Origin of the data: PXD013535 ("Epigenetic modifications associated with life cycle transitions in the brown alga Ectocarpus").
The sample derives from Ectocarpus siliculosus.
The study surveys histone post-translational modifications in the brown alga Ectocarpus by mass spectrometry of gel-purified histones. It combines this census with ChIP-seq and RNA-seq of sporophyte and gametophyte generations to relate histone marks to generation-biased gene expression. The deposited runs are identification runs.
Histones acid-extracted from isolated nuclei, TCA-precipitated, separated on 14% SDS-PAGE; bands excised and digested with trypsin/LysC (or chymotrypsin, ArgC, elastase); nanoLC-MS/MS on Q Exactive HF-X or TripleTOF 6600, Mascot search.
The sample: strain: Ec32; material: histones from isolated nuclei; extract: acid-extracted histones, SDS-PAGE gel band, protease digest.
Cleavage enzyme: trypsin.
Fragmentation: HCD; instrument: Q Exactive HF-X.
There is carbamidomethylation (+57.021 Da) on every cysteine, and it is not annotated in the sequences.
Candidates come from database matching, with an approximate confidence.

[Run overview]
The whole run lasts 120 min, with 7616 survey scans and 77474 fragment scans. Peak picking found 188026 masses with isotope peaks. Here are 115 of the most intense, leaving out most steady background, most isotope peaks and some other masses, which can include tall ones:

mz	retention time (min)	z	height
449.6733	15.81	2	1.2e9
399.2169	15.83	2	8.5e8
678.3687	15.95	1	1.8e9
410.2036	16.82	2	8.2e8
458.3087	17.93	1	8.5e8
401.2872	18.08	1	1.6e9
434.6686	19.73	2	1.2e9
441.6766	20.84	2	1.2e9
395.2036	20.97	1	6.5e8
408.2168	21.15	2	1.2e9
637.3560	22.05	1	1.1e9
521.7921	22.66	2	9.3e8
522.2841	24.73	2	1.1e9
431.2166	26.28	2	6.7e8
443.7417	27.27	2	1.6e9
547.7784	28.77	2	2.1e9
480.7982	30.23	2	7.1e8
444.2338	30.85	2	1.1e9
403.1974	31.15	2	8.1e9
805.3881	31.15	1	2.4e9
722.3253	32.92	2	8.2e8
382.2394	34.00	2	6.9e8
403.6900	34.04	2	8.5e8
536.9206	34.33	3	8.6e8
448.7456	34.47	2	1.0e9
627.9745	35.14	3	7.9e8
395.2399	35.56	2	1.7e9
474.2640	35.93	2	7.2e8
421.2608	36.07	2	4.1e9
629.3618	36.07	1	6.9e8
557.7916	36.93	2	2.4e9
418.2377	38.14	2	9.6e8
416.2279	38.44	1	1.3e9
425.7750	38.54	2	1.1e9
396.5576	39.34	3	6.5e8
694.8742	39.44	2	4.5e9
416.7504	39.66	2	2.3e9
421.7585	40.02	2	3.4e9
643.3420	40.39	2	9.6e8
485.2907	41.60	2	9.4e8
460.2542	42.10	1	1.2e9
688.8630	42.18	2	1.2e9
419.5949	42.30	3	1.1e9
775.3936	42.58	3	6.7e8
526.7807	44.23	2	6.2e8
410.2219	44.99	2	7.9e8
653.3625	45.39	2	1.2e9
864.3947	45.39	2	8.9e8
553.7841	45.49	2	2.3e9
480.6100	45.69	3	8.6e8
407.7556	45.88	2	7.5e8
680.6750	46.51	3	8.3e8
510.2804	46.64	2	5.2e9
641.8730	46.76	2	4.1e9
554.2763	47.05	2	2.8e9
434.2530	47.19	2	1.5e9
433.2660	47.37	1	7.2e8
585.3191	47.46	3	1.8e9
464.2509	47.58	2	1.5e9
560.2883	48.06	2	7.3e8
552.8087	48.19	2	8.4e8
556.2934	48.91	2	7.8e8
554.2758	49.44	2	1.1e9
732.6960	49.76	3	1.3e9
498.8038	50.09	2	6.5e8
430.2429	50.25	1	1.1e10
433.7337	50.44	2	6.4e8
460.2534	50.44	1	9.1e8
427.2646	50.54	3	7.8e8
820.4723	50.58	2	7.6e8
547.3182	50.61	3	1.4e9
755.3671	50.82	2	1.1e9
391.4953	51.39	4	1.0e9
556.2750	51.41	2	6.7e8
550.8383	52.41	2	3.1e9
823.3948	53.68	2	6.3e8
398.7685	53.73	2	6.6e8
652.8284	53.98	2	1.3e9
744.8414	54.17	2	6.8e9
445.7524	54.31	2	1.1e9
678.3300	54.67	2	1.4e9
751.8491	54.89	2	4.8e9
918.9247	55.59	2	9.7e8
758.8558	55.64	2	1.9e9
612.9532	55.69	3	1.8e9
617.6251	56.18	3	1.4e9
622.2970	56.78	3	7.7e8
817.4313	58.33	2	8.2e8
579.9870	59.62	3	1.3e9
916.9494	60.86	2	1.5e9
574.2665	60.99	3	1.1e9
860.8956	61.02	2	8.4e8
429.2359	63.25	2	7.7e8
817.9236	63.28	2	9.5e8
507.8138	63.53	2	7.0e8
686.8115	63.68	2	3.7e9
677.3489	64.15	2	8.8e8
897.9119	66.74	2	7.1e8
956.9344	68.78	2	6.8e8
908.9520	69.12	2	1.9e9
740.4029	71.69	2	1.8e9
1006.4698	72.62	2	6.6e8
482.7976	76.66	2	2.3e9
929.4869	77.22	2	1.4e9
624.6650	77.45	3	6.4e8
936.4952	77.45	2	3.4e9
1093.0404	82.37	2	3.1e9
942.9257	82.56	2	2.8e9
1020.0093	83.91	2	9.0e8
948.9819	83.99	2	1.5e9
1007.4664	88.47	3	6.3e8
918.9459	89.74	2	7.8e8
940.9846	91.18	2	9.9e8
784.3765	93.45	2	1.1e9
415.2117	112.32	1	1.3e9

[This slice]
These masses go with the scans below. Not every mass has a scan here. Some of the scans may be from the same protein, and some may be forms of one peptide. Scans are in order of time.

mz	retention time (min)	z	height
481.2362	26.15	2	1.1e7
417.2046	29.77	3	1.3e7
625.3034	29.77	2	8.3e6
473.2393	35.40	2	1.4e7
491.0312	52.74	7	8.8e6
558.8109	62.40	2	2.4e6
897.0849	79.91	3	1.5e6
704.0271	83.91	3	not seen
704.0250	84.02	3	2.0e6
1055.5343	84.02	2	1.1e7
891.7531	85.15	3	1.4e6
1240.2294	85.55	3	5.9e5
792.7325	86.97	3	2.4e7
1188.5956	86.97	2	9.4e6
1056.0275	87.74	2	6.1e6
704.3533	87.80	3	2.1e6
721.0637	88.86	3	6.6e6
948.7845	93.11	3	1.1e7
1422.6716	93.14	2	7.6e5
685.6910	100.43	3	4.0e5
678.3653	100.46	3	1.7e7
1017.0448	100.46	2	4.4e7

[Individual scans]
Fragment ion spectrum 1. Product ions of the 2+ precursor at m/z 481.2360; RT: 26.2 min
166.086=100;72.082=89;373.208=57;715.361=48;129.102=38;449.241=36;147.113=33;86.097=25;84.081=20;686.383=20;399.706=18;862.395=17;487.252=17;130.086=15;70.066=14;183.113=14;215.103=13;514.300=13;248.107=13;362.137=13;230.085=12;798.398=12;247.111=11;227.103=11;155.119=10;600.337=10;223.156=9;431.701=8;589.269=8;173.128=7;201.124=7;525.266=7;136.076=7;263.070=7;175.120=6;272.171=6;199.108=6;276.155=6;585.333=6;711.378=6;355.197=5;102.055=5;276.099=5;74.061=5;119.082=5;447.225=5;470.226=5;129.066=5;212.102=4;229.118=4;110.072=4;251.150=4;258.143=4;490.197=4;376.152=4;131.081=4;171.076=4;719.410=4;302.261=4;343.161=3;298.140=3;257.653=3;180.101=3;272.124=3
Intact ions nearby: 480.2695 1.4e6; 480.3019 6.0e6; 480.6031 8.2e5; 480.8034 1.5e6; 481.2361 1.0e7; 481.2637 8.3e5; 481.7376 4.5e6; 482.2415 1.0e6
Best candidate: VM(ox)DINPEK
Estimated confidence: 0.99
From: fructose-bisphosphatase (FBP, D8LLS2)
Peak assignments: [(72.082, "Imm-V"), (373.208, "y_3"), (715.361, "y_6"), (129.102, "y_1-H2O"), (449.241, "precursor-CH4SO 2+"), (147.113, "y_1"), (86.097, "Imm-L/I"), (84.081, "Imm-K-NH3"), (399.706, "y_7-CH4SO 2+"), (862.395, "y_7"), (487.252, "y_4"), (130.086, "y_1-NH3"), (70.066, "Imm-P"), (183.113, "b_2-CH4SO"), (362.137, "b_3"), (798.398, "y_7-CH4SO"), (247.111, "b_2"), (227.103, "internal PE"), (600.337, "y_5"), (431.701, "y_7 2+"), (589.269, "b_5"), (201.124, "internal DI-CO"), (525.266, "b_5-CH4SO"), (263.070, "internal M(ox)D"), (199.108, "internal PE-CO"), (276.155, "y_2"), (355.197, "y_3-H2O"), (102.055, "Imm-E"), (470.226, "y_4-NH3"), (212.102, "internal NP"), (229.118, "internal DI"), (258.143, "y_2-H2O"), (490.197, "internal M(ox)DIN"), (376.152, "internal M(ox)DI"), (343.161, "internal DIN"), (298.140, "b_3-CH4SO")]

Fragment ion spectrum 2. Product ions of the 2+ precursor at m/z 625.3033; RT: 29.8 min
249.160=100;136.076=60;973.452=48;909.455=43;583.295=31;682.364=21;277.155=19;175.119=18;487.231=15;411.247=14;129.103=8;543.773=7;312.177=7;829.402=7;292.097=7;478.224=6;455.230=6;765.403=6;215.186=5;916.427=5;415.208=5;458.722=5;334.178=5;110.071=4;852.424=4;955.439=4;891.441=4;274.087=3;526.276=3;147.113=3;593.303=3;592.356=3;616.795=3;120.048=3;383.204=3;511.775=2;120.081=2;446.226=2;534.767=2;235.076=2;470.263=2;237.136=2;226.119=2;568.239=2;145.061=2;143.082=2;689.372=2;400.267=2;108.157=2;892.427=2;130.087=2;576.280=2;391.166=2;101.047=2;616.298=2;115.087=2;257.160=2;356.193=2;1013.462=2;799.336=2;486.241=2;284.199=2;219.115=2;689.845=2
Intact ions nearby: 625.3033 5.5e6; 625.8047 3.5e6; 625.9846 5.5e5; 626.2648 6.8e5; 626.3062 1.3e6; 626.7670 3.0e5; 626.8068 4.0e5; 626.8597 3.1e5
Best candidate: YIGSM(ox)VGDVHR
Estimated confidence: 0.99
From: fructose-bisphosphatase (FBP, D8LLS2)
Peak assignments: [(249.160, "a_2"), (136.076, "Imm-Y"), (973.452, "y_9"), (909.455, "y_9-CH4SO"), (583.295, "y_5"), (682.364, "y_6"), (277.155, "b_2"), (175.119, "y_1"), (487.231, "y_9 2+"), (411.247, "y_3"), (543.773, "y_10 2+"), (312.177, "y_2"), (829.402, "y_7"), (292.097, "internal GSM(ox)"), (478.224, "y_9-H2O 2+"), (455.230, "y_9-CH4SO 2+"), (765.403, "y_7-CH4SO"), (916.427, "y_8"), (415.208, "y_7 2+"), (458.722, "y_8 2+"), (334.178, "b_3"), (110.071, "Imm-H"), (955.439, "y_9-H2O"), (274.087, "internal GSM(ox)-H2O"), (526.276, "y_4"), (593.303, "precursor-CH4SO 2+"), (616.795, "precursor-NH3 2+"), (383.204, "y_7-CH4SO 2+"), (511.775, "y_10-CH4SO 2+"), (534.767, "y_10-H2O 2+"), (235.076, "internal SM(ox)"), (237.136, "internal VH"), (568.239, "b_5"), (145.061, "internal GS"), (391.166, "internal GSM(ox)V"), (616.298, "precursor-H2O 2+")]

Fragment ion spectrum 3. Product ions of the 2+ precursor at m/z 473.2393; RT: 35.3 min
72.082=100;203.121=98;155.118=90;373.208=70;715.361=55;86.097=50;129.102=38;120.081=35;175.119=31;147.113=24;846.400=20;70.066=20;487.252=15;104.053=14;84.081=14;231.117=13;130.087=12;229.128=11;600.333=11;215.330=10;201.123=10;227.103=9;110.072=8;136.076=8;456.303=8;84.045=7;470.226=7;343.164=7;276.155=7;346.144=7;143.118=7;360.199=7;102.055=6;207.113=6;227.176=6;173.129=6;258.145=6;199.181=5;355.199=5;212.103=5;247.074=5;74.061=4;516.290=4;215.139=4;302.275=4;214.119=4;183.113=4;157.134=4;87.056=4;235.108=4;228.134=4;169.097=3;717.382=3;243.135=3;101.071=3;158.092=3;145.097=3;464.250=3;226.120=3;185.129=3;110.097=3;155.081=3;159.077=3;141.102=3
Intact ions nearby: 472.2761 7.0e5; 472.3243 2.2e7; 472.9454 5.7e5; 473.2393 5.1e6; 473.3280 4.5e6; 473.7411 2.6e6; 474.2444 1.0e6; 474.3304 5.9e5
Relative to scan 1, the neutral mass is about 15.99 Da lighter. The peaks in common include scan 1's y_1, y_2, y_3, y_4, y_5 and y_6. Moved by the same mass: that scan's b_2 to 231.117, b_3 to 346.144, y_7 to 846.400.
Best candidate: VMDINPEK
Estimated confidence: 0.99
From: fructose-bisphosphatase (FBP, D8LLS2)
Peak assignments: [(72.082, "Imm-V"), (203.121, "a_2"), (373.208, "y_3"), (715.361, "y_6"), (86.097, "Imm-L/I"), (129.102, "y_1-H2O"), (147.113, "y_1"), (846.400, "y_7"), (70.066, "Imm-P"), (487.252, "y_4"), (104.053, "Imm-M"), (84.081, "Imm-K-NH3"), (231.117, "b_2"), (130.087, "y_1-NH3"), (600.333, "y_5"), (227.103, "internal PE"), (84.045, "Imm-E-H2O"), (470.226, "y_4-NH3"), (343.164, "internal DIN"), (276.155, "y_2"), (346.144, "b_3"), (102.055, "Imm-E"), (258.145, "y_2-H2O"), (355.199, "y_3-H2O"), (212.103, "internal NP"), (247.074, "internal MD"), (87.056, "Imm-N"), (228.134, "internal IN")]

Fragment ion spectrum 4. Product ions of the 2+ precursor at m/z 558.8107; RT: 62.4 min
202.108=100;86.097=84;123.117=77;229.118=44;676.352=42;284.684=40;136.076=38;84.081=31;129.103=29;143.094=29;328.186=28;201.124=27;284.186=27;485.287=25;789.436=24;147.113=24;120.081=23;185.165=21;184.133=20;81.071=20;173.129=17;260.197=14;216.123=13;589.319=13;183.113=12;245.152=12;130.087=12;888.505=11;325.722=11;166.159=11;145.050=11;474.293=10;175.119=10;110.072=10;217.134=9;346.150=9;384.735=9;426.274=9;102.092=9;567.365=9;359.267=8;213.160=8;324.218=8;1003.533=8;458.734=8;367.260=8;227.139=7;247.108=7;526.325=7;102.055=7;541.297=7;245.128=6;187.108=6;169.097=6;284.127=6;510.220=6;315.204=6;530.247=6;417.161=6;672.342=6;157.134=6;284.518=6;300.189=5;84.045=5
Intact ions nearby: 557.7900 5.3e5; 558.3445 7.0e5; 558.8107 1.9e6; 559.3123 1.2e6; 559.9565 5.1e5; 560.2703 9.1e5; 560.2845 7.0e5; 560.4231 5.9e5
Best candidate: LDVISN(deam)DVLK
Estimated confidence: 0.99
From: fructose-bisphosphatase (FBP, D8LLS2)
Peak assignments: [(86.097, "Imm-L/I"), (229.118, "b_2"), (676.352, "y_6"), (84.081, "Imm-K-NH3"), (129.103, "y_1-H2O"), (328.186, "b_3"), (201.124, "a_2"), (789.436, "y_7"), (147.113, "y_1"), (260.197, "y_2"), (589.319, "y_5"), (130.087, "y_1-NH3"), (888.505, "y_8"), (474.293, "y_4"), (359.267, "y_3"), (1003.533, "y_9"), (417.161, "internal SN(deam)DV"), (300.189, "a_3")]

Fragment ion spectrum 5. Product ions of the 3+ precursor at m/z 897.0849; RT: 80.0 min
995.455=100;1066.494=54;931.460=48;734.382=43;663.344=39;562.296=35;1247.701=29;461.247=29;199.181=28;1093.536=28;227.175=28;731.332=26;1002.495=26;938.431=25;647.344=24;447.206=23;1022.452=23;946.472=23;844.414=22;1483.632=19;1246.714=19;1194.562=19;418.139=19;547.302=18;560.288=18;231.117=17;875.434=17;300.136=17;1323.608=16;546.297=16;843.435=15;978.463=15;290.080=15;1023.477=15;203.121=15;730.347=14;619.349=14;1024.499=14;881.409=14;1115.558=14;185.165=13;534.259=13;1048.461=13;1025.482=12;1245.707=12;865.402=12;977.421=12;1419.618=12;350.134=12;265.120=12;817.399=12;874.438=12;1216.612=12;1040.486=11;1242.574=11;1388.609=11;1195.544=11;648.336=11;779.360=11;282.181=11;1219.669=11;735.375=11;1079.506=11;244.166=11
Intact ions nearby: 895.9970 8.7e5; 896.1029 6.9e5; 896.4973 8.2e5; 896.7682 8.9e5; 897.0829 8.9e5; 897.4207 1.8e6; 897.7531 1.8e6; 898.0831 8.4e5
Best candidate: LLYEGAPMAFICEQAGGM(ox)ATTGTQR
Estimated confidence: 0.99
From: fructose-bisphosphatase (FBP, D8LLS2)
Peak assignments: [(995.455, "y_10"), (1066.494, "y_11"), (931.460, "y_10-CH4SO"), (734.382, "y_7"), (663.344, "y_6"), (562.296, "y_5"), (461.247, "y_4"), (199.181, "a_2"), (1093.536, "b_10"), (227.175, "b_2"), (1002.495, "y_11-CH4SO"), (938.431, "y_9"), (647.344, "b_6"), (447.206, "internal PMAF"), (946.472, "b_9"), (1483.632, "y_14"), (1194.562, "y_12"), (418.139, "internal CEQ"), (560.288, "internal PMAFI"), (875.434, "b_8"), (300.136, "internal APM"), (1323.608, "y_13"), (290.080, "internal CE"), (619.349, "a_6"), (881.409, "y_8"), (1048.461, "y_20-H2O 2+"), (350.134, "internal YEG"), (874.438, "y_9-CH4SO")]

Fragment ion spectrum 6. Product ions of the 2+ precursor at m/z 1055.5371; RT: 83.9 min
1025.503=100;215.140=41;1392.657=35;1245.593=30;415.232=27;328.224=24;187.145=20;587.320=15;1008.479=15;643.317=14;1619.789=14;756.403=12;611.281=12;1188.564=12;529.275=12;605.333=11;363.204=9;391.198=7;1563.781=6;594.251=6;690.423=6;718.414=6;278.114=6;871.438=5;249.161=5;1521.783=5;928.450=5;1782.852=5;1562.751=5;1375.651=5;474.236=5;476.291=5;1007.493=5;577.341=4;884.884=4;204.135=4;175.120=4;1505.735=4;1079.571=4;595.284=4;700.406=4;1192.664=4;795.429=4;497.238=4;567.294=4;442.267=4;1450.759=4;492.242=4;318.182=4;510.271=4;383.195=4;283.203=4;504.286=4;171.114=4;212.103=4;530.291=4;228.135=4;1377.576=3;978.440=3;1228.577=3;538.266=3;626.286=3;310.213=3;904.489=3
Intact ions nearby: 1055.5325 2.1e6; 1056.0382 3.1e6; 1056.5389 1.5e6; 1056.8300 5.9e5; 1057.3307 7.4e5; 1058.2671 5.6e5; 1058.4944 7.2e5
Best candidate: TLLYGGIFGYPGDINNPNGK
Estimated confidence: 0.99
From: fructose-bisphosphatase (FBP, D8LLS2)
Peak assignments: [(1025.503, "y_10"), (215.140, "b_2"), (1392.657, "y_13"), (1245.593, "y_12"), (415.232, "y_4"), (328.224, "b_3"), (187.145, "a_2"), (587.320, "b_6-H2O"), (1008.479, "y_10-NH3"), (643.317, "y_6"), (1619.789, "y_16"), (756.403, "y_7"), (611.281, "internal PGDINN"), (1188.564, "y_11"), (529.275, "y_5"), (605.333, "b_6"), (391.198, "internal LYGG"), (1563.781, "b_15-H2O"), (690.423, "a_7"), (718.414, "b_7"), (278.114, "internal YGG"), (871.438, "y_8"), (928.450, "y_9"), (1782.852, "y_17"), (1562.751, "y_15"), (1007.493, "y_10-H2O"), (577.341, "a_6"), (204.135, "y_2"), (1505.735, "y_14"), (700.406, "b_7-H2O"), (497.238, "internal PGDIN"), (318.182, "y_3"), (383.195, "internal PGDI"), (171.114, "internal GI"), (212.103, "internal NP"), (228.135, "internal IN"), (626.286, "y_6-NH3"), (310.213, "b_3-H2O"), (904.489, "b_9-H2O")]

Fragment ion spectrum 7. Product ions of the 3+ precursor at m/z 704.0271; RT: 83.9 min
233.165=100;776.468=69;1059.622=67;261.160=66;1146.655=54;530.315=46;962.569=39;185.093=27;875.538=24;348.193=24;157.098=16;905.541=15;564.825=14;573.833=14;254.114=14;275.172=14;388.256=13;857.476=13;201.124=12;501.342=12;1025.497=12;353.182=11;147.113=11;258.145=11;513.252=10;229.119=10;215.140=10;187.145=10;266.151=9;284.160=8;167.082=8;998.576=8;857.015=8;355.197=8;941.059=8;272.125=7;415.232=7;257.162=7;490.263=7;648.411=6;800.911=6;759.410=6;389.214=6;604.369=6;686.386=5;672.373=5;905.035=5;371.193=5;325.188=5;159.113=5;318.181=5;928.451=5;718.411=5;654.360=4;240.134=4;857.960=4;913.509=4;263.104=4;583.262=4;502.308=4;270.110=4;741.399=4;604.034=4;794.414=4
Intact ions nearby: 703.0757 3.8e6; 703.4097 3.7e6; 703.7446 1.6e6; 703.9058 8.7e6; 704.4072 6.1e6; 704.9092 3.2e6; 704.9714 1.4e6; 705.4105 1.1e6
Same neutral mass as scan 6, at another charge and at about the same time. Recurring here: scan 6's b_2, b_7, y_3, y_4, y_9 and y_10.
Best candidate: TLLYGGIFGYPGDINNPNGK
Estimated confidence: 0.90
From: fructose-bisphosphatase (FBP, D8LLS2)
Peak assignments: [(1025.497, "y_10"), (147.113, "y_1"), (513.252, "y_10 2+"), (215.140, "b_2"), (187.145, "a_2"), (415.232, "y_4"), (318.181, "y_3"), (928.451, "y_9"), (718.411, "b_7")]
Another precursor seems to contribute: FLSPSVAGFLLQK, charge 2, m/z 703.91; its peaks: b_2 261.160, y_2 275.172, b_3 348.193, y_3 388.256, y_4 501.342, y_5 648.411, b_8 759.410, y_7 776.468, y_8 875.538, y_9 962.569, y_10 1059.622, y_11 1146.655

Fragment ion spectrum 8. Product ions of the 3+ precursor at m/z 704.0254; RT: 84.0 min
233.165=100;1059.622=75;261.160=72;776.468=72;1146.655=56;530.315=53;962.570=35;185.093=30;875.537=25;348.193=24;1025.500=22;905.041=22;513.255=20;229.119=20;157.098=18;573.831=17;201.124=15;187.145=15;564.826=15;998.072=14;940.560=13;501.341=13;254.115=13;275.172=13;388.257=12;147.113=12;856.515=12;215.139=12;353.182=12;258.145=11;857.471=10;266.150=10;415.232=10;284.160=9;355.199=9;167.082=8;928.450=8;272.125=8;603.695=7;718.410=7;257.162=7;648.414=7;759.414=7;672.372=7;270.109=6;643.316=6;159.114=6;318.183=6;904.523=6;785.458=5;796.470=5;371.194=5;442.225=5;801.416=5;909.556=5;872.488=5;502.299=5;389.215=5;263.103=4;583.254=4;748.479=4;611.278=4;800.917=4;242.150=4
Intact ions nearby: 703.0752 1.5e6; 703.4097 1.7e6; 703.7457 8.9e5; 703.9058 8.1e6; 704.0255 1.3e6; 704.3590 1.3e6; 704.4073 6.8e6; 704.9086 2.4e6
Same precursor as scan 7 and at about the same time. Shared peaks include that scan's b_2, b_7, y_1, y_4, y_9, y_10 and y_10 2+.
Best candidate: TLLYGGIFGYPGDINNPNGK
Estimated confidence: 0.90
From: fructose-bisphosphatase (FBP, D8LLS2)
Peak assignments: [(1025.500, "y_10"), (513.255, "y_10 2+"), (187.145, "a_2"), (147.113, "y_1"), (215.139, "b_2"), (415.232, "y_4"), (928.450, "y_9"), (718.410, "b_7"), (643.316, "y_6")]
Another precursor seems to contribute: FLSPSVAGFLLQK, charge 2, m/z 703.91; its peaks: b_2 261.160, y_2 275.172, b_3 348.193, y_3 388.257, y_4 501.341, y_5 648.414, y_7 776.468, y_8 875.537, y_9 962.570, y_10 1059.622, y_11 1146.655

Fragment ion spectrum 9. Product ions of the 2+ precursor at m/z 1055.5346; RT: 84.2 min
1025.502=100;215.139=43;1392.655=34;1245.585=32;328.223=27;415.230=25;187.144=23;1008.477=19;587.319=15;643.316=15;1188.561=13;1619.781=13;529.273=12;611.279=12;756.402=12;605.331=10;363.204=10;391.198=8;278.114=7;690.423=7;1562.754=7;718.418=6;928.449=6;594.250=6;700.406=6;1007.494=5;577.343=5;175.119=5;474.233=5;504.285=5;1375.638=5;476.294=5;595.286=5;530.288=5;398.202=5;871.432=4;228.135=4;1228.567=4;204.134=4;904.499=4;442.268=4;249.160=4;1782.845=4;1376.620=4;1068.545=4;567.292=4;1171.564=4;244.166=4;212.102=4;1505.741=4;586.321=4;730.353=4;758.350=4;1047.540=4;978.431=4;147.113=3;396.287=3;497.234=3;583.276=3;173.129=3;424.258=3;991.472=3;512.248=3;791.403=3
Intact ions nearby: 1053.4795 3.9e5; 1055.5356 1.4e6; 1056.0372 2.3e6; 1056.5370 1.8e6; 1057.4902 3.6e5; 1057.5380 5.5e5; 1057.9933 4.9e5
The same neutral mass as scan 8, in a different charge state and at about the same time. The peaks in common include scan 8's b_2, b_7, y_1, y_4, y_6, y_9 and y_10.
Best candidate: TLLYGGIFGYPGDINNPNGK
Estimated confidence: 0.99
From: fructose-bisphosphatase (FBP, D8LLS2)
Peak assignments: [(1025.502, "y_10"), (215.139, "b_2"), (1392.655, "y_13"), (1245.585, "y_12"), (328.223, "b_3"), (415.230, "y_4"), (187.144, "a_2"), (1008.477, "y_10-NH3"), (587.319, "b_6-H2O"), (643.316, "y_6"), (1188.561, "y_11"), (1619.781, "y_16"), (529.273, "y_5"), (611.279, "internal PGDINN"), (756.402, "y_7"), (605.331, "b_6"), (391.198, "internal LYGG"), (278.114, "internal YGG"), (690.423, "a_7"), (1562.754, "y_15"), (718.418, "b_7"), (928.449, "y_9"), (700.406, "b_7-H2O"), (1007.494, "y_10-H2O"), (1375.638, "y_13-NH3"), (398.202, "y_4-NH3"), (871.432, "y_8"), (228.135, "internal IN"), (1228.567, "y_12-NH3"), (204.134, "y_2"), (904.499, "b_9-H2O"), (1782.845, "y_17"), (212.102, "internal NP"), (1505.741, "y_14"), (147.113, "y_1"), (497.234, "internal PGDIN"), (512.248, "y_5-NH3")]

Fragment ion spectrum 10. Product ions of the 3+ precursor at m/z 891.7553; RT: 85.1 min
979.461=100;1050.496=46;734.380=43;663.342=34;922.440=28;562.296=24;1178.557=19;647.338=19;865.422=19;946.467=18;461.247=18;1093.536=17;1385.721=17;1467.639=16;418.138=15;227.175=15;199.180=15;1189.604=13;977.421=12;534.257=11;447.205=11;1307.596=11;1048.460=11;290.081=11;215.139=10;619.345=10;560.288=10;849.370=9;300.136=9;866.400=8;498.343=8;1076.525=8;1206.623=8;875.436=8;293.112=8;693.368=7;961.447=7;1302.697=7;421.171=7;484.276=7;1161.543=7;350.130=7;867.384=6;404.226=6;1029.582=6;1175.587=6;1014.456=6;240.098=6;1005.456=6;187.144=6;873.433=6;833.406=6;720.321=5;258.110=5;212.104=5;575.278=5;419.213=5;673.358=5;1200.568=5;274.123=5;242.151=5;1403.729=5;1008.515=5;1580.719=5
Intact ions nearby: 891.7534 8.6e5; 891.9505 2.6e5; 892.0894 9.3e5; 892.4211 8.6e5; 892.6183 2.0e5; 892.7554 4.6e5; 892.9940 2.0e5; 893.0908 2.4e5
Relative to scan 5, this peptide measures about 15.99 Da lighter. The peaks in common include scan 5's b_6, b_8, b_9, b_10, y_4, y_5, y_6 and y_7. Shifted by that mass: that scan's y_8 to 865.422, y_9 to 922.440, y_10 to 979.461, y_11 to 1050.496, y_12 to 1178.557.
Best candidate: LLYEGAPMAFICEQAGGMATTGTQR
Estimated confidence: 0.99
From: fructose-bisphosphatase (FBP, D8LLS2)
Peak assignments: [(979.461, "y_10"), (1050.496, "y_11"), (734.380, "y_7"), (663.342, "y_6"), (922.440, "y_9"), (562.296, "y_5"), (1178.557, "y_12"), (647.338, "b_6"), (865.422, "y_8"), (946.467, "b_9"), (461.247, "y_4"), (1093.536, "b_10"), (1467.639, "y_14"), (418.138, "internal CEQ"), (227.175, "b_2"), (199.180, "a_2"), (447.205, "internal PMAF"), (1307.596, "y_13"), (290.081, "internal CE"), (619.345, "a_6"), (560.288, "internal PMAFI"), (300.136, "internal APM"), (1206.623, "b_11"), (875.436, "b_8"), (293.112, "internal YE"), (961.447, "y_10-H2O"), (421.171, "internal YEGA"), (1161.543, "y_12-NH3"), (404.226, "y_3"), (240.098, "internal EQ-H2O"), (1005.456, "y_19-NH3 2+"), (720.321, "internal PMAFIC"), (258.110, "internal EQ"), (274.123, "internal IC"), (1580.719, "y_15")]

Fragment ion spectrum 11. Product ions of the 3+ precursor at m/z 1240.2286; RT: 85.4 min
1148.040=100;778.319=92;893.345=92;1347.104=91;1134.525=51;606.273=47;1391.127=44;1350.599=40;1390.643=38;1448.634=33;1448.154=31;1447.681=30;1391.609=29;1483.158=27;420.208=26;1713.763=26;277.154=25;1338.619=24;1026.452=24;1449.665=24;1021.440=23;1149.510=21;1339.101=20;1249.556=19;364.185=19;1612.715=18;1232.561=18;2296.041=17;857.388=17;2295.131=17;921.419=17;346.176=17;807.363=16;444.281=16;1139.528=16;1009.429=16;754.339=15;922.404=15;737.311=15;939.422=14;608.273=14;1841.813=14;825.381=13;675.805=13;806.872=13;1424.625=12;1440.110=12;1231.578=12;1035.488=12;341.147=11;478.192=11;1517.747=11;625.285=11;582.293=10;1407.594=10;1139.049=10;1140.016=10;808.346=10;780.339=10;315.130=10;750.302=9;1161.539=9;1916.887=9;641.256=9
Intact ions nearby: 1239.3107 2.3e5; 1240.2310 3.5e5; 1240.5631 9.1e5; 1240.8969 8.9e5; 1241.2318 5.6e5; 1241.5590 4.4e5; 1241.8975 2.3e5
Best candidate: IYSFNEANSPDWPENLQTYVTDLKN(deam)GDGESGEK
Estimated confidence: 0.99
From: fructose-bisphosphatase (FBP, D8LLS2)
Peak assignments: [(1148.040, "y_21 2+"), (778.319, "y_8"), (893.345, "y_9"), (1347.104, "y_24 2+"), (1134.525, "y_11"), (606.273, "y_6"), (1350.599, "y_13"), (1390.643, "y_25 2+"), (1483.158, "y_27 2+"), (420.208, "y_4"), (1713.763, "y_16"), (277.154, "b_2"), (1338.619, "y_24-NH3 2+"), (1026.452, "b_9"), (1449.665, "y_14"), (1021.440, "y_10"), (1249.556, "y_12"), (364.185, "b_3"), (1612.715, "y_15"), (1232.561, "y_22-NH3 2+"), (857.388, "y_16 2+"), (921.419, "y_17 2+"), (346.176, "b_3-H2O"), (807.363, "b_7-H2O"), (1139.528, "y_21-NH3 2+"), (1009.429, "b_9-NH3"), (754.339, "b_6"), (922.404, "b_8-NH3"), (737.311, "b_6-NH3"), (939.422, "b_8"), (608.273, "b_5-NH3"), (1841.813, "y_17"), (825.381, "b_7"), (675.805, "y_13 2+"), (806.872, "y_15 2+"), (1424.625, "b_12"), (341.147, "internal PEN"), (478.192, "internal SFNE"), (625.285, "y_12 2+"), (1407.594, "b_12-NH3"), (808.346, "b_7-NH3"), (315.130, "internal NEA")]

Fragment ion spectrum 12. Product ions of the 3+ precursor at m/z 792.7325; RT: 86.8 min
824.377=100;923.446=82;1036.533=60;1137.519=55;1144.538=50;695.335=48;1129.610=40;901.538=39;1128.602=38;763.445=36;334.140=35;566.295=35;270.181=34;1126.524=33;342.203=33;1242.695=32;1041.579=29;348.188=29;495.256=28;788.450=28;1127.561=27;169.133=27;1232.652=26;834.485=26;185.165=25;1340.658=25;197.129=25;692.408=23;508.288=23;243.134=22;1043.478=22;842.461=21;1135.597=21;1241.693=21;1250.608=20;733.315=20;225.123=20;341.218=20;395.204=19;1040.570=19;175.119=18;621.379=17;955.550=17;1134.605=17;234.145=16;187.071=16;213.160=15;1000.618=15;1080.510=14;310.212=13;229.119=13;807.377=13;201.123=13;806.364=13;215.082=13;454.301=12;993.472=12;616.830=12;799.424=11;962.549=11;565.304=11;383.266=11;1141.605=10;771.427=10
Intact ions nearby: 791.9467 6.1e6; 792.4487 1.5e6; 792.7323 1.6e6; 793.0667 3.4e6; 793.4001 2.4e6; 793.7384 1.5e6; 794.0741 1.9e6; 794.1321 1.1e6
Best candidate: LGVIASEEEDTPVLVEEAFNSK
Estimated confidence: 0.99
From: fructose-bisphosphatase (FBP, D8LLS2)
Peak assignments: [(824.377, "y_7"), (923.446, "y_8"), (1036.533, "y_9"), (1144.538, "b_11"), (695.335, "y_6"), (566.295, "y_5"), (270.181, "b_3"), (1126.524, "b_11-H2O"), (342.203, "internal LVE"), (348.188, "y_3"), (495.256, "y_4"), (169.133, "internal PV-CO"), (1232.652, "y_11"), (185.165, "internal VI-CO"), (1340.658, "b_13"), (197.129, "internal PV"), (1043.478, "b_10"), (1135.597, "y_10"), (341.218, "internal GVIA"), (234.145, "y_2"), (213.160, "internal VI"), (310.212, "internal PVL"), (229.119, "internal VE"), (201.123, "internal VE-CO"), (806.364, "y_7-H2O"), (454.301, "b_5"), (616.830, "y_11 2+"), (799.424, "b_8"), (383.266, "b_4"), (771.427, "a_8")]

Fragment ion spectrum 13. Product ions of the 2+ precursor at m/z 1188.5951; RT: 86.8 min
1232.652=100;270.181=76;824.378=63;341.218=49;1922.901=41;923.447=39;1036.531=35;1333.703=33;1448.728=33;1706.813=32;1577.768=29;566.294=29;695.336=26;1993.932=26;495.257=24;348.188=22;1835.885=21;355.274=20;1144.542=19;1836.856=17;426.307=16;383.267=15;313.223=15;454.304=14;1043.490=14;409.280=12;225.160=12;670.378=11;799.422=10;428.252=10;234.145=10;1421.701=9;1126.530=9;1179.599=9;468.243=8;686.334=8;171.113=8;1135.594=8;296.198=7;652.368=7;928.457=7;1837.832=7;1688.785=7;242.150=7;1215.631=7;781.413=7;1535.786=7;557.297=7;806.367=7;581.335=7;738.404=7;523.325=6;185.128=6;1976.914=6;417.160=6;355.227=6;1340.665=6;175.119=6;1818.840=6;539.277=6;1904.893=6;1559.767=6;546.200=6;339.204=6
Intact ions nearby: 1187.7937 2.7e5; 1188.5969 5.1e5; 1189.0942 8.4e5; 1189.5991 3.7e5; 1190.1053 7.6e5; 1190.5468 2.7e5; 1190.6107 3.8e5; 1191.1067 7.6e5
The same neutral mass as scan 12, at another charge and at about the same time. Shared peaks include that scan's y_4, y_5, y_6, y_7, y_8, y_9, y_10 and y_11.
Best candidate: LGVIASEEEDTPVLVEEAFNSK
Estimated confidence: 0.99
From: fructose-bisphosphatase (FBP, D8LLS2)
Peak assignments: [(1232.652, "y_11"), (270.181, "b_3"), (824.378, "y_7"), (341.218, "internal GVIA"), (1922.901, "y_17"), (923.447, "y_8"), (1036.531, "y_9"), (1333.703, "y_12"), (1448.728, "y_13"), (1706.813, "y_15"), (1577.768, "y_14"), (566.294, "y_5"), (695.336, "y_6"), (1993.932, "y_18"), (495.257, "y_4"), (348.188, "y_3"), (1144.542, "b_11"), (426.307, "a_5"), (383.267, "b_4"), (454.304, "b_5"), (1043.490, "b_10"), (409.280, "internal PVLV"), (670.378, "b_7"), (799.422, "b_8"), (234.145, "y_2"), (1126.530, "b_11-H2O"), (1179.599, "precursor-H2O 2+"), (171.113, "b_2"), (1135.594, "y_10"), (652.368, "b_7-H2O"), (928.457, "b_9"), (1215.631, "y_11-NH3"), (781.413, "b_8-H2O"), (806.367, "y_7-H2O"), (523.325, "b_6-H2O"), (185.128, "internal IA"), (1976.914, "y_18-NH3"), (417.160, "internal ASEE"), (1340.665, "b_13"), (1818.840, "y_16-NH3"), (1904.893, "y_17-H2O"), (1559.767, "y_14-H2O")]

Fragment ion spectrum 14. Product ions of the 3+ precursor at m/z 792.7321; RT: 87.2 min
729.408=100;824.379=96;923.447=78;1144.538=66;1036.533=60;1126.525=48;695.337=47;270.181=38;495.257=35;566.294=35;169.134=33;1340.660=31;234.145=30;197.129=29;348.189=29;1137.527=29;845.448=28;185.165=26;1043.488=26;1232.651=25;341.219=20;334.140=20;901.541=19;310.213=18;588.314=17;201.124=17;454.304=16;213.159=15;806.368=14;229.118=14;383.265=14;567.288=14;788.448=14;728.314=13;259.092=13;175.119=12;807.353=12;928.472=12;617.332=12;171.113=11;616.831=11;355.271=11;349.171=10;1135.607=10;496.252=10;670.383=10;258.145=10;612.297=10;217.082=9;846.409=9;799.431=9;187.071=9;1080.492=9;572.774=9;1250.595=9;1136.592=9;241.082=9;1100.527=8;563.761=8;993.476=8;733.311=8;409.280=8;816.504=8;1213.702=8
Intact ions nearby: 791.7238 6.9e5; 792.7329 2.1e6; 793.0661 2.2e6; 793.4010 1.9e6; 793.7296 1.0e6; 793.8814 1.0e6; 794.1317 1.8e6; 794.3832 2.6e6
The same neutral mass as scan 13, in a different charge state and at about the same time. Recurring here: that scan's y_4, y_5, y_6, y_7, y_8, y_9, y_10 and y_11.
Best candidate: LGVIASEEEDTPVLVEEAFNSK
Estimated confidence: 0.99
From: fructose-bisphosphatase (FBP, D8LLS2)
Peak assignments: [(824.379, "y_7"), (923.447, "y_8"), (1144.538, "b_11"), (1036.533, "y_9"), (1126.525, "b_11-H2O"), (695.337, "y_6"), (270.181, "b_3"), (495.257, "y_4"), (566.294, "y_5"), (169.134, "internal PV-CO"), (1340.660, "b_13"), (234.145, "y_2"), (197.129, "internal PV"), (348.189, "y_3"), (185.165, "internal VI-CO"), (1043.488, "b_10"), (1232.651, "y_11"), (341.219, "internal GVIA"), (310.213, "internal PVL"), (201.124, "internal VE-CO"), (454.304, "b_5"), (213.159, "internal VI"), (806.368, "y_7-H2O"), (229.118, "internal VE"), (383.265, "b_4"), (259.092, "internal EE"), (807.353, "y_7-NH3"), (928.472, "b_9"), (617.332, "y_11 2+ 13C"), (171.113, "b_2"), (616.831, "y_11 2+"), (355.271, "a_4"), (1135.607, "y_10"), (670.383, "b_7"), (217.082, "internal SE"), (241.082, "internal EE-H2O"), (409.280, "internal PVLV")]

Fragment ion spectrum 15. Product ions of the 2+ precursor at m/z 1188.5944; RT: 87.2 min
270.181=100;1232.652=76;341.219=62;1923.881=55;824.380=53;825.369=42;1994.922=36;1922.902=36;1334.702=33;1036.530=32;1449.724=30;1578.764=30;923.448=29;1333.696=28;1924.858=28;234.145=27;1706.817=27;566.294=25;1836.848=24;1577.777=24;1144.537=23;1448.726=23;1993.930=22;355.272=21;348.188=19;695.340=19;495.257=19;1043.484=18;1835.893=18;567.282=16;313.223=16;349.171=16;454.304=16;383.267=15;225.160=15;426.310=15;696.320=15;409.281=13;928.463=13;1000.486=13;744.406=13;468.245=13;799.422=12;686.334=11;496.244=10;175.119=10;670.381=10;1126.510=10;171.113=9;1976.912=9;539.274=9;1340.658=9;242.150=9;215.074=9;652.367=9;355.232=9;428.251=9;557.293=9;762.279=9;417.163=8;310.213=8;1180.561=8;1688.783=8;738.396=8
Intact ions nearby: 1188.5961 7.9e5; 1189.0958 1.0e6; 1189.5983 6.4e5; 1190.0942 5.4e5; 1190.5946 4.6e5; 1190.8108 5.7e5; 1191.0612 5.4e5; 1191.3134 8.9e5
The same neutral mass as scan 14, at another charge and at about the same time. Shared peaks include that scan's y_3, y_4, y_5, y_6, y_7, y_8, y_9 and y_11.
Best candidate: LGVIASEEEDTPVLVEEAFNSK
Estimated confidence: 0.99
From: fructose-bisphosphatase (FBP, D8LLS2)
Peak assignments: [(270.181, "b_3"), (1232.652, "y_11"), (341.219, "internal GVIA"), (824.380, "y_7"), (1994.922, "y_18 13C"), (1922.902, "y_17"), (1334.702, "y_12 13C"), (1036.530, "y_9"), (1449.724, "y_13 13C"), (923.448, "y_8"), (1333.696, "y_12"), (234.145, "y_2"), (1706.817, "y_15"), (566.294, "y_5"), (1577.777, "y_14"), (1144.537, "b_11"), (1448.726, "y_13"), (1993.930, "y_18"), (355.272, "a_4"), (348.188, "y_3"), (695.340, "y_6"), (495.257, "y_4"), (1043.484, "b_10"), (454.304, "b_5"), (383.267, "b_4"), (426.310, "a_5"), (409.281, "internal PVLV"), (928.463, "b_9"), (799.422, "b_8"), (670.381, "b_7"), (171.113, "b_2"), (1976.912, "y_18-NH3"), (1340.658, "b_13"), (652.367, "b_7-H2O"), (417.163, "internal ASEE"), (310.213, "internal PVL"), (1688.783, "y_15-H2O")]

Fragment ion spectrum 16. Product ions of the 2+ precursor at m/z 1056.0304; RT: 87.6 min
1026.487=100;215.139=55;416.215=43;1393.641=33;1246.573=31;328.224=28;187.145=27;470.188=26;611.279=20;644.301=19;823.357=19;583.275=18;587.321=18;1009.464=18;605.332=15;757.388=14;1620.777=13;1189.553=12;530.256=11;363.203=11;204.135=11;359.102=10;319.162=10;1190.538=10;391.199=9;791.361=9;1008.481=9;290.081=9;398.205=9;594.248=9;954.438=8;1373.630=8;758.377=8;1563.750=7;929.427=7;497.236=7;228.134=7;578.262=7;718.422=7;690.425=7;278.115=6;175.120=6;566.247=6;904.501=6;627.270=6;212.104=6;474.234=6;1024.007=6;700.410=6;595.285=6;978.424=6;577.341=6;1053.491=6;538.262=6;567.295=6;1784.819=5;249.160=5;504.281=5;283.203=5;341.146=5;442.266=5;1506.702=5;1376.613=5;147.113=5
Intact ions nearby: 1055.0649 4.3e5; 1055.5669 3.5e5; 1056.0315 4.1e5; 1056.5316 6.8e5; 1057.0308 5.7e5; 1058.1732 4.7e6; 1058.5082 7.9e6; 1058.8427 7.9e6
Relative to scan 6, the neutral mass is about 0.99 Da heavier. The peaks in common include that scan's b_2, b_3, b_6, b_7 and y_2. Shifted by that mass: scan 6's y_3 to 319.162, y_4 to 416.215, y_5 to 530.256, y_6 to 644.301, y_7 to 757.388.
Best candidate: TLLYGGIFGYPGDINNPN(deam)GK
Estimated confidence: 0.98
From: fructose-bisphosphatase (FBP, D8LLS2)
Peak assignments: [(1026.487, "y_10"), (215.139, "b_2"), (416.215, "y_4"), (1393.641, "y_13"), (1246.573, "y_12"), (328.224, "b_3"), (187.145, "a_2"), (611.279, "internal PGDINN"), (644.301, "y_6"), (587.321, "b_6-H2O"), (1009.464, "y_10-NH3"), (605.332, "b_6"), (757.388, "y_7"), (1620.777, "y_16"), (1189.553, "y_11"), (530.256, "y_5"), (204.135, "y_2"), (319.162, "y_3"), (391.199, "internal LYGG"), (1008.481, "y_10-H2O"), (398.205, "y_4-H2O"), (1563.750, "y_15"), (929.427, "y_9"), (497.236, "internal PGDIN"), (228.134, "internal IN"), (718.422, "b_7"), (690.425, "a_7"), (278.115, "internal YGG"), (904.501, "b_9-H2O"), (627.270, "y_6-NH3"), (212.104, "internal NP"), (700.410, "b_7-H2O"), (595.285, "y_11 2+"), (1376.613, "y_13-NH3"), (147.113, "y_1")]

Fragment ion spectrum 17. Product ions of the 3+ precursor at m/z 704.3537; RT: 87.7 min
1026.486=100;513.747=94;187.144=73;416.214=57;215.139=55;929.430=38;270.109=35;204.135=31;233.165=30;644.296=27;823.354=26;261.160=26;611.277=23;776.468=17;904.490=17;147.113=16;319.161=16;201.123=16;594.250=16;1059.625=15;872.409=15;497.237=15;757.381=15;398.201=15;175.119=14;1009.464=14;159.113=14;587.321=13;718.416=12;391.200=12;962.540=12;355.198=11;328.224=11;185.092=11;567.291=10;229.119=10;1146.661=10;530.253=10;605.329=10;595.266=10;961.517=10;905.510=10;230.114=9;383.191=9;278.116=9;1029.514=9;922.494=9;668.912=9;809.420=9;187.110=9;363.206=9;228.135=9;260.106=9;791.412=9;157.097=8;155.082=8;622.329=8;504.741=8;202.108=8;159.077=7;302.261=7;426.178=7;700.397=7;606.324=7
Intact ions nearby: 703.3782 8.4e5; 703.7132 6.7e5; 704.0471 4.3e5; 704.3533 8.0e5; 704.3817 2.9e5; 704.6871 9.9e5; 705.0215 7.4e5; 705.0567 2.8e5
Same neutral mass as scan 16, at another charge and at about the same time. Recurring here: scan 16's y_2, y_3, y_4, y_5, y_6, y_7, y_9 and y_10.
Best candidate: TLLYGGIFGYPGDINNPN(deam)GK
Estimated confidence: 0.99
From: fructose-bisphosphatase (FBP, D8LLS2)
Peak assignments: [(1026.486, "y_10"), (513.747, "y_10 2+"), (187.144, "a_2"), (416.214, "y_4"), (215.139, "b_2"), (929.430, "y_9"), (270.109, "internal PGD"), (204.135, "y_2"), (233.165, "internal IF-CO"), (644.296, "y_6"), (261.160, "internal IF"), (611.277, "internal PGDINN"), (904.490, "b_9-H2O"), (147.113, "y_1"), (319.161, "y_3"), (201.123, "internal DI-CO"), (872.409, "y_8"), (497.237, "internal PGDIN"), (757.381, "y_7"), (398.201, "y_4-H2O"), (1009.464, "y_10-NH3"), (587.321, "b_6-H2O"), (718.416, "b_7"), (391.200, "internal LYGG"), (328.224, "b_3"), (229.119, "internal DI"), (530.253, "y_5"), (605.329, "b_6"), (383.191, "internal PGDI"), (278.116, "internal YGG"), (922.494, "b_9"), (187.110, "y_2-NH3"), (228.135, "internal IN"), (155.082, "internal PG"), (504.741, "y_10-H2O 2+"), (700.397, "b_7-H2O")]

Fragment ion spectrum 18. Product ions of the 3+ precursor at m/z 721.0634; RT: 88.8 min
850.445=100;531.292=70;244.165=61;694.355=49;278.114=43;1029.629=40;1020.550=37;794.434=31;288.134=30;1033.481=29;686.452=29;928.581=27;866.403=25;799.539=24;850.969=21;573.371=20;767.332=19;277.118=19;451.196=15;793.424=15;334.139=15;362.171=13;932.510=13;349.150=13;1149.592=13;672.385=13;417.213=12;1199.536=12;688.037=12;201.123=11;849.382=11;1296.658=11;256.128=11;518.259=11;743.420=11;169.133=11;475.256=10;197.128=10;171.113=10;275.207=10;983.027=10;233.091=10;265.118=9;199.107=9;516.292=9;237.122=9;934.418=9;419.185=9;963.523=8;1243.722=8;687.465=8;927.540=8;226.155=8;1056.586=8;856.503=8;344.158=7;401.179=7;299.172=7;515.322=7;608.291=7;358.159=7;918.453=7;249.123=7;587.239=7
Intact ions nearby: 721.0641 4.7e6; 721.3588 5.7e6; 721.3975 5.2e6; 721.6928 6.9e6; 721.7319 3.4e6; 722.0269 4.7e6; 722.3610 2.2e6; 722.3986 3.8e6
Best candidate: VPTYLGSAEDVTELINALKK
Estimated confidence: 0.99
From: fructose-bisphosphatase (FBP, D8LLS2)
Peak assignments: [(1029.629, "y_9"), (794.434, "y_15 2+"), (1033.481, "b_10"), (686.452, "y_6"), (928.581, "y_8"), (799.539, "y_7"), (850.969, "y_16 2+"), (573.371, "y_5"), (362.171, "internal PTY"), (932.510, "y_17 2+"), (688.037, "y_19 3+"), (169.133, "a_2"), (475.256, "internal PTYL"), (197.128, "b_2"), (275.207, "y_2"), (983.027, "y_18 2+"), (1243.722, "y_11"), (344.158, "internal PTY-H2O"), (299.172, "internal INA"), (515.322, "y_9 2+"), (918.453, "b_9")]
Another precursor seems to contribute: SSVLEALAGVPFPR, charge 2, m/z 721.90; its peaks: y_4 516.292, y_6 672.385, y_7 743.420, y_8 856.503, y_9 927.540, y_10 1056.586

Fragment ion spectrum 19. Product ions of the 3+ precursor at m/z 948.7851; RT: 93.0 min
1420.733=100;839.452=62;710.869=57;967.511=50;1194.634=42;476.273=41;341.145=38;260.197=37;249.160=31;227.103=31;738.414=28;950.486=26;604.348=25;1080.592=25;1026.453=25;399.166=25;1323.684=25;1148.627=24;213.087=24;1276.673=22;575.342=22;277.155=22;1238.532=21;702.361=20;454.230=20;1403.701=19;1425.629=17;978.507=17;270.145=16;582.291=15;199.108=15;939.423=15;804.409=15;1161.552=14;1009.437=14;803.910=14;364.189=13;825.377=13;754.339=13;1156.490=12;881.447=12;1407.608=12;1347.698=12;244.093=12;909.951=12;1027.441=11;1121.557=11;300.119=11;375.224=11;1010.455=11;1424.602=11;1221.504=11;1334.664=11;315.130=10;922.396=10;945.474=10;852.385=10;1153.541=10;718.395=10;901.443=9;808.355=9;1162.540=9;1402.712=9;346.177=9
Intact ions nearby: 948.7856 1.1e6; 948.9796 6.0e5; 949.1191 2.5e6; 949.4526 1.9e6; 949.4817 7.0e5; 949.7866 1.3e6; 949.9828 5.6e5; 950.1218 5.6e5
Relative to scan 11, the neutral mass is about 874.33 Da lighter. Shared peaks include that scan's b_2, b_3, b_6, b_7, b_8, b_9 and b_12. Shifted by that mass: that scan's y_11 to 260.197 (y_2 here), y_12 to 375.224 (y_3 here), y_13 to 476.273 (y_4 here), y_14 to 575.342 (y_5 here), y_16 to 839.452 (y_7 here).
Best candidate: IYSFNEANSPDWPENLQTYVTDLK
Estimated confidence: 0.99
From: fructose-bisphosphatase (FBP, D8LLS2)
Peak assignments: [(1420.733, "y_12"), (839.452, "y_7"), (710.869, "y_12 2+"), (967.511, "y_8"), (1194.634, "y_10"), (476.273, "y_4"), (341.145, "internal PEN"), (260.197, "y_2"), (249.160, "a_2"), (227.103, "internal PE"), (950.486, "y_8-NH3"), (1080.592, "y_9"), (1026.453, "b_9"), (399.166, "internal PDW"), (1323.684, "y_11"), (213.087, "internal PD"), (575.342, "y_5"), (277.155, "b_2"), (1238.532, "b_11"), (702.361, "y_12-NH3 2+"), (454.230, "internal PENL"), (1403.701, "y_12-NH3"), (582.291, "internal PENLQ"), (199.108, "internal PE-CO"), (939.423, "b_8"), (804.409, "y_13 2+ 13C"), (1009.437, "b_9-NH3"), (803.910, "y_13 2+"), (364.189, "b_3"), (825.377, "b_7"), (754.339, "b_6"), (244.093, "internal NE"), (909.951, "y_15 2+"), (300.119, "internal SPD"), (375.224, "y_3"), (1424.602, "b_12"), (1221.504, "b_11-NH3"), (315.130, "internal NEA"), (922.396, "b_8-NH3"), (901.443, "y_15-NH3 2+"), (808.355, "b_7-NH3"), (1402.712, "y_12-H2O"), (346.177, "b_3-H2O")]

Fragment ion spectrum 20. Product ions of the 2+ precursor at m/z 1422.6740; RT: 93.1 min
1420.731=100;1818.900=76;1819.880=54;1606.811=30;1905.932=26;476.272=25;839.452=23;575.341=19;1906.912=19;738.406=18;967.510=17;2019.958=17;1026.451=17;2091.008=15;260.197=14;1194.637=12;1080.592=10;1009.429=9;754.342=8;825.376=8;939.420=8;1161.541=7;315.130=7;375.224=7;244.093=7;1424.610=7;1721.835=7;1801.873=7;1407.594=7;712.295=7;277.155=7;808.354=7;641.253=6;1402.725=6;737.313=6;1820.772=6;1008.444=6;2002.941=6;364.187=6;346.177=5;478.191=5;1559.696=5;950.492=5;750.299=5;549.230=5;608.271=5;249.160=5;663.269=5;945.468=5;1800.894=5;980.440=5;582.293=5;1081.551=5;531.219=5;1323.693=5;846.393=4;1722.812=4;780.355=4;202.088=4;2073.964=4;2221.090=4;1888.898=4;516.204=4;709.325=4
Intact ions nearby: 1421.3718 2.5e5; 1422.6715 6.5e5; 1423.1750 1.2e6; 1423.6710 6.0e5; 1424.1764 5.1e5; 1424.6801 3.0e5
The same neutral mass as scan 19, at another charge and at about the same time. The peaks in common include scan 19's y_3, y_4, y_5, y_7, y_8, y_9, y_10 and y_12.
Best candidate: IYSFNEANSPDWPENLQTYVTDLK
Estimated confidence: 0.99
From: fructose-bisphosphatase (FBP, D8LLS2)
Peak assignments: [(1420.731, "y_12"), (1818.900, "y_15"), (1606.811, "y_13"), (1905.932, "y_16"), (476.272, "y_4"), (839.452, "y_7"), (575.341, "y_5"), (738.406, "y_6"), (967.510, "y_8"), (2019.958, "y_17"), (1026.451, "b_9"), (2091.008, "y_18"), (260.197, "y_2"), (1194.637, "y_10"), (1080.592, "y_9"), (1009.429, "b_9-NH3"), (754.342, "b_6"), (825.376, "b_7"), (939.420, "b_8"), (315.130, "internal NEA"), (375.224, "y_3"), (244.093, "internal NE"), (1424.610, "b_12"), (1721.835, "y_14"), (1801.873, "y_15-NH3"), (1407.594, "b_12-NH3"), (277.155, "b_2"), (808.354, "b_7-NH3"), (1402.725, "y_12-H2O"), (737.313, "b_6-NH3"), (1008.444, "b_9-H2O"), (2002.941, "y_17-NH3"), (364.187, "b_3"), (346.177, "b_3-H2O"), (478.191, "internal SFNE"), (950.492, "y_8-NH3"), (608.271, "b_5-NH3"), (249.160, "a_2"), (1800.894, "y_15-H2O"), (2073.964, "y_18-NH3"), (1888.898, "y_16-NH3")]

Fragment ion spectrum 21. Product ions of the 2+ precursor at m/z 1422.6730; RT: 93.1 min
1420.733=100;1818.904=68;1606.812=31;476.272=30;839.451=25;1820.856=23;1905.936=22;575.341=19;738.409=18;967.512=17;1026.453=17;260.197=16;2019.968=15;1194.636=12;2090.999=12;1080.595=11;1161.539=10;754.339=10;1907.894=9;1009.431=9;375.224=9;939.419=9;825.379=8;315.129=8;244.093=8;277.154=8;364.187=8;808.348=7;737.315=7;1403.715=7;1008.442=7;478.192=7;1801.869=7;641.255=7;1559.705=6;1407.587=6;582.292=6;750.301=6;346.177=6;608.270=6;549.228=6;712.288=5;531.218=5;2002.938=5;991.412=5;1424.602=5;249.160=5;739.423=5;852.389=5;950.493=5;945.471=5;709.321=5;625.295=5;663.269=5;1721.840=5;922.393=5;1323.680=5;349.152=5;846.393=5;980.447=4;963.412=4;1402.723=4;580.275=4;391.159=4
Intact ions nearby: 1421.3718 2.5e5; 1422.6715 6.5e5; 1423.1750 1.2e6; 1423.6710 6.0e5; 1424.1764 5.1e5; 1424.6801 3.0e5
Same precursor as scan 20 and at about the same time. Shared peaks include that scan's y_10, y_12, y_13, y_14, y_15, y_16, y_17 and y_18.
Best candidate: IYSFNEANSPDWPENLQTYVTDLK
Estimated confidence: 0.99
From: fructose-bisphosphatase (FBP, D8LLS2)
Peak assignments: [(1420.733, "y_12"), (1818.904, "y_15"), (1606.812, "y_13"), (476.272, "y_4"), (839.451, "y_7"), (1905.936, "y_16"), (575.341, "y_5"), (738.409, "y_6"), (967.512, "y_8"), (1026.453, "b_9"), (260.197, "y_2"), (2019.968, "y_17"), (1194.636, "y_10"), (2090.999, "y_18"), (1080.595, "y_9"), (754.339, "b_6"), (1009.431, "b_9-NH3"), (375.224, "y_3"), (939.419, "b_8"), (825.379, "b_7"), (315.129, "internal NEA"), (244.093, "internal NE"), (277.154, "b_2"), (364.187, "b_3"), (808.348, "b_7-NH3"), (737.315, "b_6-NH3"), (1403.715, "y_12-NH3"), (1008.442, "b_9-H2O"), (478.192, "internal SFNE"), (1801.869, "y_15-NH3"), (1407.587, "b_12-NH3"), (582.292, "internal PENLQ"), (346.177, "b_3-H2O"), (608.270, "b_5-NH3"), (2002.938, "y_17-NH3"), (1424.602, "b_12"), (249.160, "a_2"), (950.493, "y_8-NH3"), (625.295, "b_5"), (1721.840, "y_14"), (922.393, "b_8-NH3"), (1323.680, "y_11"), (349.152, "internal SFN"), (1402.723, "y_12-H2O"), (391.159, "internal FNE")]

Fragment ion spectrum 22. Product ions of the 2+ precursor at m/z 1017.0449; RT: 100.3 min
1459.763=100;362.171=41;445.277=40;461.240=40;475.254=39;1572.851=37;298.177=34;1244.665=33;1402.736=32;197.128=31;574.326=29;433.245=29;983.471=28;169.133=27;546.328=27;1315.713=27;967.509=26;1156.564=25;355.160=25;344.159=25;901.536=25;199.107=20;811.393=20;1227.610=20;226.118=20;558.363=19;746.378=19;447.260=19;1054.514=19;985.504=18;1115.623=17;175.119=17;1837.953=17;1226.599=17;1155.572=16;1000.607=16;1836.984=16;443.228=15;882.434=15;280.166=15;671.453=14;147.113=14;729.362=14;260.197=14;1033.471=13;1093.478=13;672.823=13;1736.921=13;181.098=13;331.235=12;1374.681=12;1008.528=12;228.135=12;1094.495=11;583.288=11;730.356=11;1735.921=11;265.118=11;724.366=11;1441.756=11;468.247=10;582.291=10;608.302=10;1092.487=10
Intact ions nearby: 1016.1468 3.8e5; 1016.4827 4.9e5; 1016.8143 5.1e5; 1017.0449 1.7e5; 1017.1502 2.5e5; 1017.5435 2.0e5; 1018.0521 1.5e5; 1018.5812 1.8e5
Against scan 18, this peptide measures about 128.09 Da lighter. The peaks in common include scan 18's b_2 and b_10. Moved by the same mass: that scan's y_2 to 147.113 (y_1 here), y_5 to 445.277 (y_4 here), y_6 to 558.363 (y_5 here), y_7 to 671.453 (y_6 here), y_9 to 901.536 (y_8 here).
Best candidate: VPTYLGSAEDVTELINALK
Estimated confidence: 0.99
From: fructose-bisphosphatase (FBP, D8LLS2)
Peak assignments: [(1459.763, "y_14"), (362.171, "internal PTY"), (445.277, "y_4"), (461.240, "b_4"), (475.254, "internal PTYL"), (1572.851, "y_15"), (298.177, "b_3"), (1244.665, "y_11"), (1402.736, "y_13"), (197.128, "b_2"), (574.326, "b_5"), (433.245, "a_4"), (169.133, "a_2"), (546.328, "a_5"), (1315.713, "y_12"), (967.509, "y_18 2+"), (344.159, "internal PTY-H2O"), (901.536, "y_8"), (199.107, "internal PT"), (558.363, "y_5"), (1115.623, "y_10"), (1000.607, "y_9"), (1836.984, "y_17"), (443.228, "b_4-H2O"), (280.166, "b_3-H2O"), (671.453, "y_6"), (147.113, "y_1"), (260.197, "y_2"), (1033.471, "b_10"), (1736.921, "y_16 13C"), (181.098, "internal PT-H2O"), (331.235, "y_3"), (1008.528, "precursor-NH3 2+"), (228.135, "internal IN"), (1735.921, "y_16"), (265.118, "internal TY"), (1441.756, "y_14-H2O")]

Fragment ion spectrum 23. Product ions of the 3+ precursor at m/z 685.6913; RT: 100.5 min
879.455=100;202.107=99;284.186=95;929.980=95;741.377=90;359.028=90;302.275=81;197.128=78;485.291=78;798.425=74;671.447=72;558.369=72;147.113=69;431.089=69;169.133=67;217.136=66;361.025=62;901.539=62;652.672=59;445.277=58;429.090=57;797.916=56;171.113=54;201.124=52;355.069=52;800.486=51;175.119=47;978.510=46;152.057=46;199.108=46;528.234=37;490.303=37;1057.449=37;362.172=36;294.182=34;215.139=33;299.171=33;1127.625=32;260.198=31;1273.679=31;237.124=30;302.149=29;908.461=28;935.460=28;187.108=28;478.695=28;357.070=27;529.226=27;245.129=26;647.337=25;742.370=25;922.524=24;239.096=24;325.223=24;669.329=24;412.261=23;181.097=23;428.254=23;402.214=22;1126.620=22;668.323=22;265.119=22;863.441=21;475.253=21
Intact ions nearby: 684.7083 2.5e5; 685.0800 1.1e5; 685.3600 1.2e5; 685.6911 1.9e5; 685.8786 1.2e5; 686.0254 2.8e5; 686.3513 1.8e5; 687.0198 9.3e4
Relative to scan 22, this peptide measures about 21.98 Da heavier. Shared peaks include that scan's b_2, y_1, y_2, y_4, y_5, y_6 and y_8. Shifted by that mass, divided by the ion's charge: that scan's y_18 2+ to 978.510.
Best candidate: VPTYLGSAEDVTELINALK + a sodium ion in place of a proton (+21.982 Da) (site open)
Estimated confidence: 0.90
From: fructose-bisphosphatase (FBP, D8LLS2)
Peak assignments: [(879.455, "y_16 2+"), (929.980, "y_17 2+"), (741.377, "y_14 2+"), (197.128, "b_2"), (671.447, "y_6"), (558.369, "y_5"), (147.113, "y_1"), (169.133, "a_2"), (901.539, "y_8"), (652.672, "y_18 3+"), (445.277, "y_4"), (797.916, "y_15 2+"), (800.486, "y_7"), (978.510, "y_18 2+"), (362.172, "internal PTY"), (299.171, "internal INA"), (260.198, "y_2"), (428.254, "y_4-NH3"), (475.253, "internal PTYL")]

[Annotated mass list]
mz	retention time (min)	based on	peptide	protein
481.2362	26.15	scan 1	VM(ox)DINPEK	FBP
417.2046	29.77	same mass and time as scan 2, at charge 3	YIGSM(ox)VGDVHR	FBP
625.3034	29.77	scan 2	YIGSM(ox)VGDVHR	FBP
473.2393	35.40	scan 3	VMDINPEK	FBP
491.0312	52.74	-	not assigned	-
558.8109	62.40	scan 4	LDVISN(deam)DVLK	FBP
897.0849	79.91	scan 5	LLYEGAPMAFICEQAGGM(ox)ATTGTQR	FBP
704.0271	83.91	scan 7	TLLYGGIFGYPGDINNPNGK	FBP
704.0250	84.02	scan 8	TLLYGGIFGYPGDINNPNGK	FBP
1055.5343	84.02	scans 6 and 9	TLLYGGIFGYPGDINNPNGK	FBP
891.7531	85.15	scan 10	LLYEGAPMAFICEQAGGMATTGTQR	FBP
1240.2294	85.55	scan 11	IYSFNEANSPDWPENLQTYVTDLKN(deam)GDGESGEK	FBP
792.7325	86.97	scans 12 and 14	LGVIASEEEDTPVLVEEAFNSK	FBP
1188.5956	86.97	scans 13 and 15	LGVIASEEEDTPVLVEEAFNSK	FBP
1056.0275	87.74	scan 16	TLLYGGIFGYPGDINNPN(deam)GK	FBP
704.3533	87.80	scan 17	TLLYGGIFGYPGDINNPN(deam)GK	FBP
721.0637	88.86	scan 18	VPTYLGSAEDVTELINALKK	FBP
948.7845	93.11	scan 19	IYSFNEANSPDWPENLQTYVTDLK	FBP
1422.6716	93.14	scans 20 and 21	IYSFNEANSPDWPENLQTYVTDLK	FBP
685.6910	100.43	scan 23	VPTYLGSAEDVTELINALK with a sodium ion in place of a proton (+21.982 Da) (unlocalised)	FBP
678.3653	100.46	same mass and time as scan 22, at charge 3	VPTYLGSAEDVTELINALK	FBP
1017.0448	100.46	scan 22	VPTYLGSAEDVTELINALK	FBP

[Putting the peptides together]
- Scans 1, 2, 3, 4, 5, 6, 7, 8, 9, 10, 11, 12, 13, 14, 15, 16, 17, 18, 19, 20, 21, 22 and 23: 10 peptides of fructose-bisphosphatase (FBP, D8LLS2). These scans cover residues 129-138, 147-168, 276-308, 313-343, 346-378 and 383-402 of its 406 residues.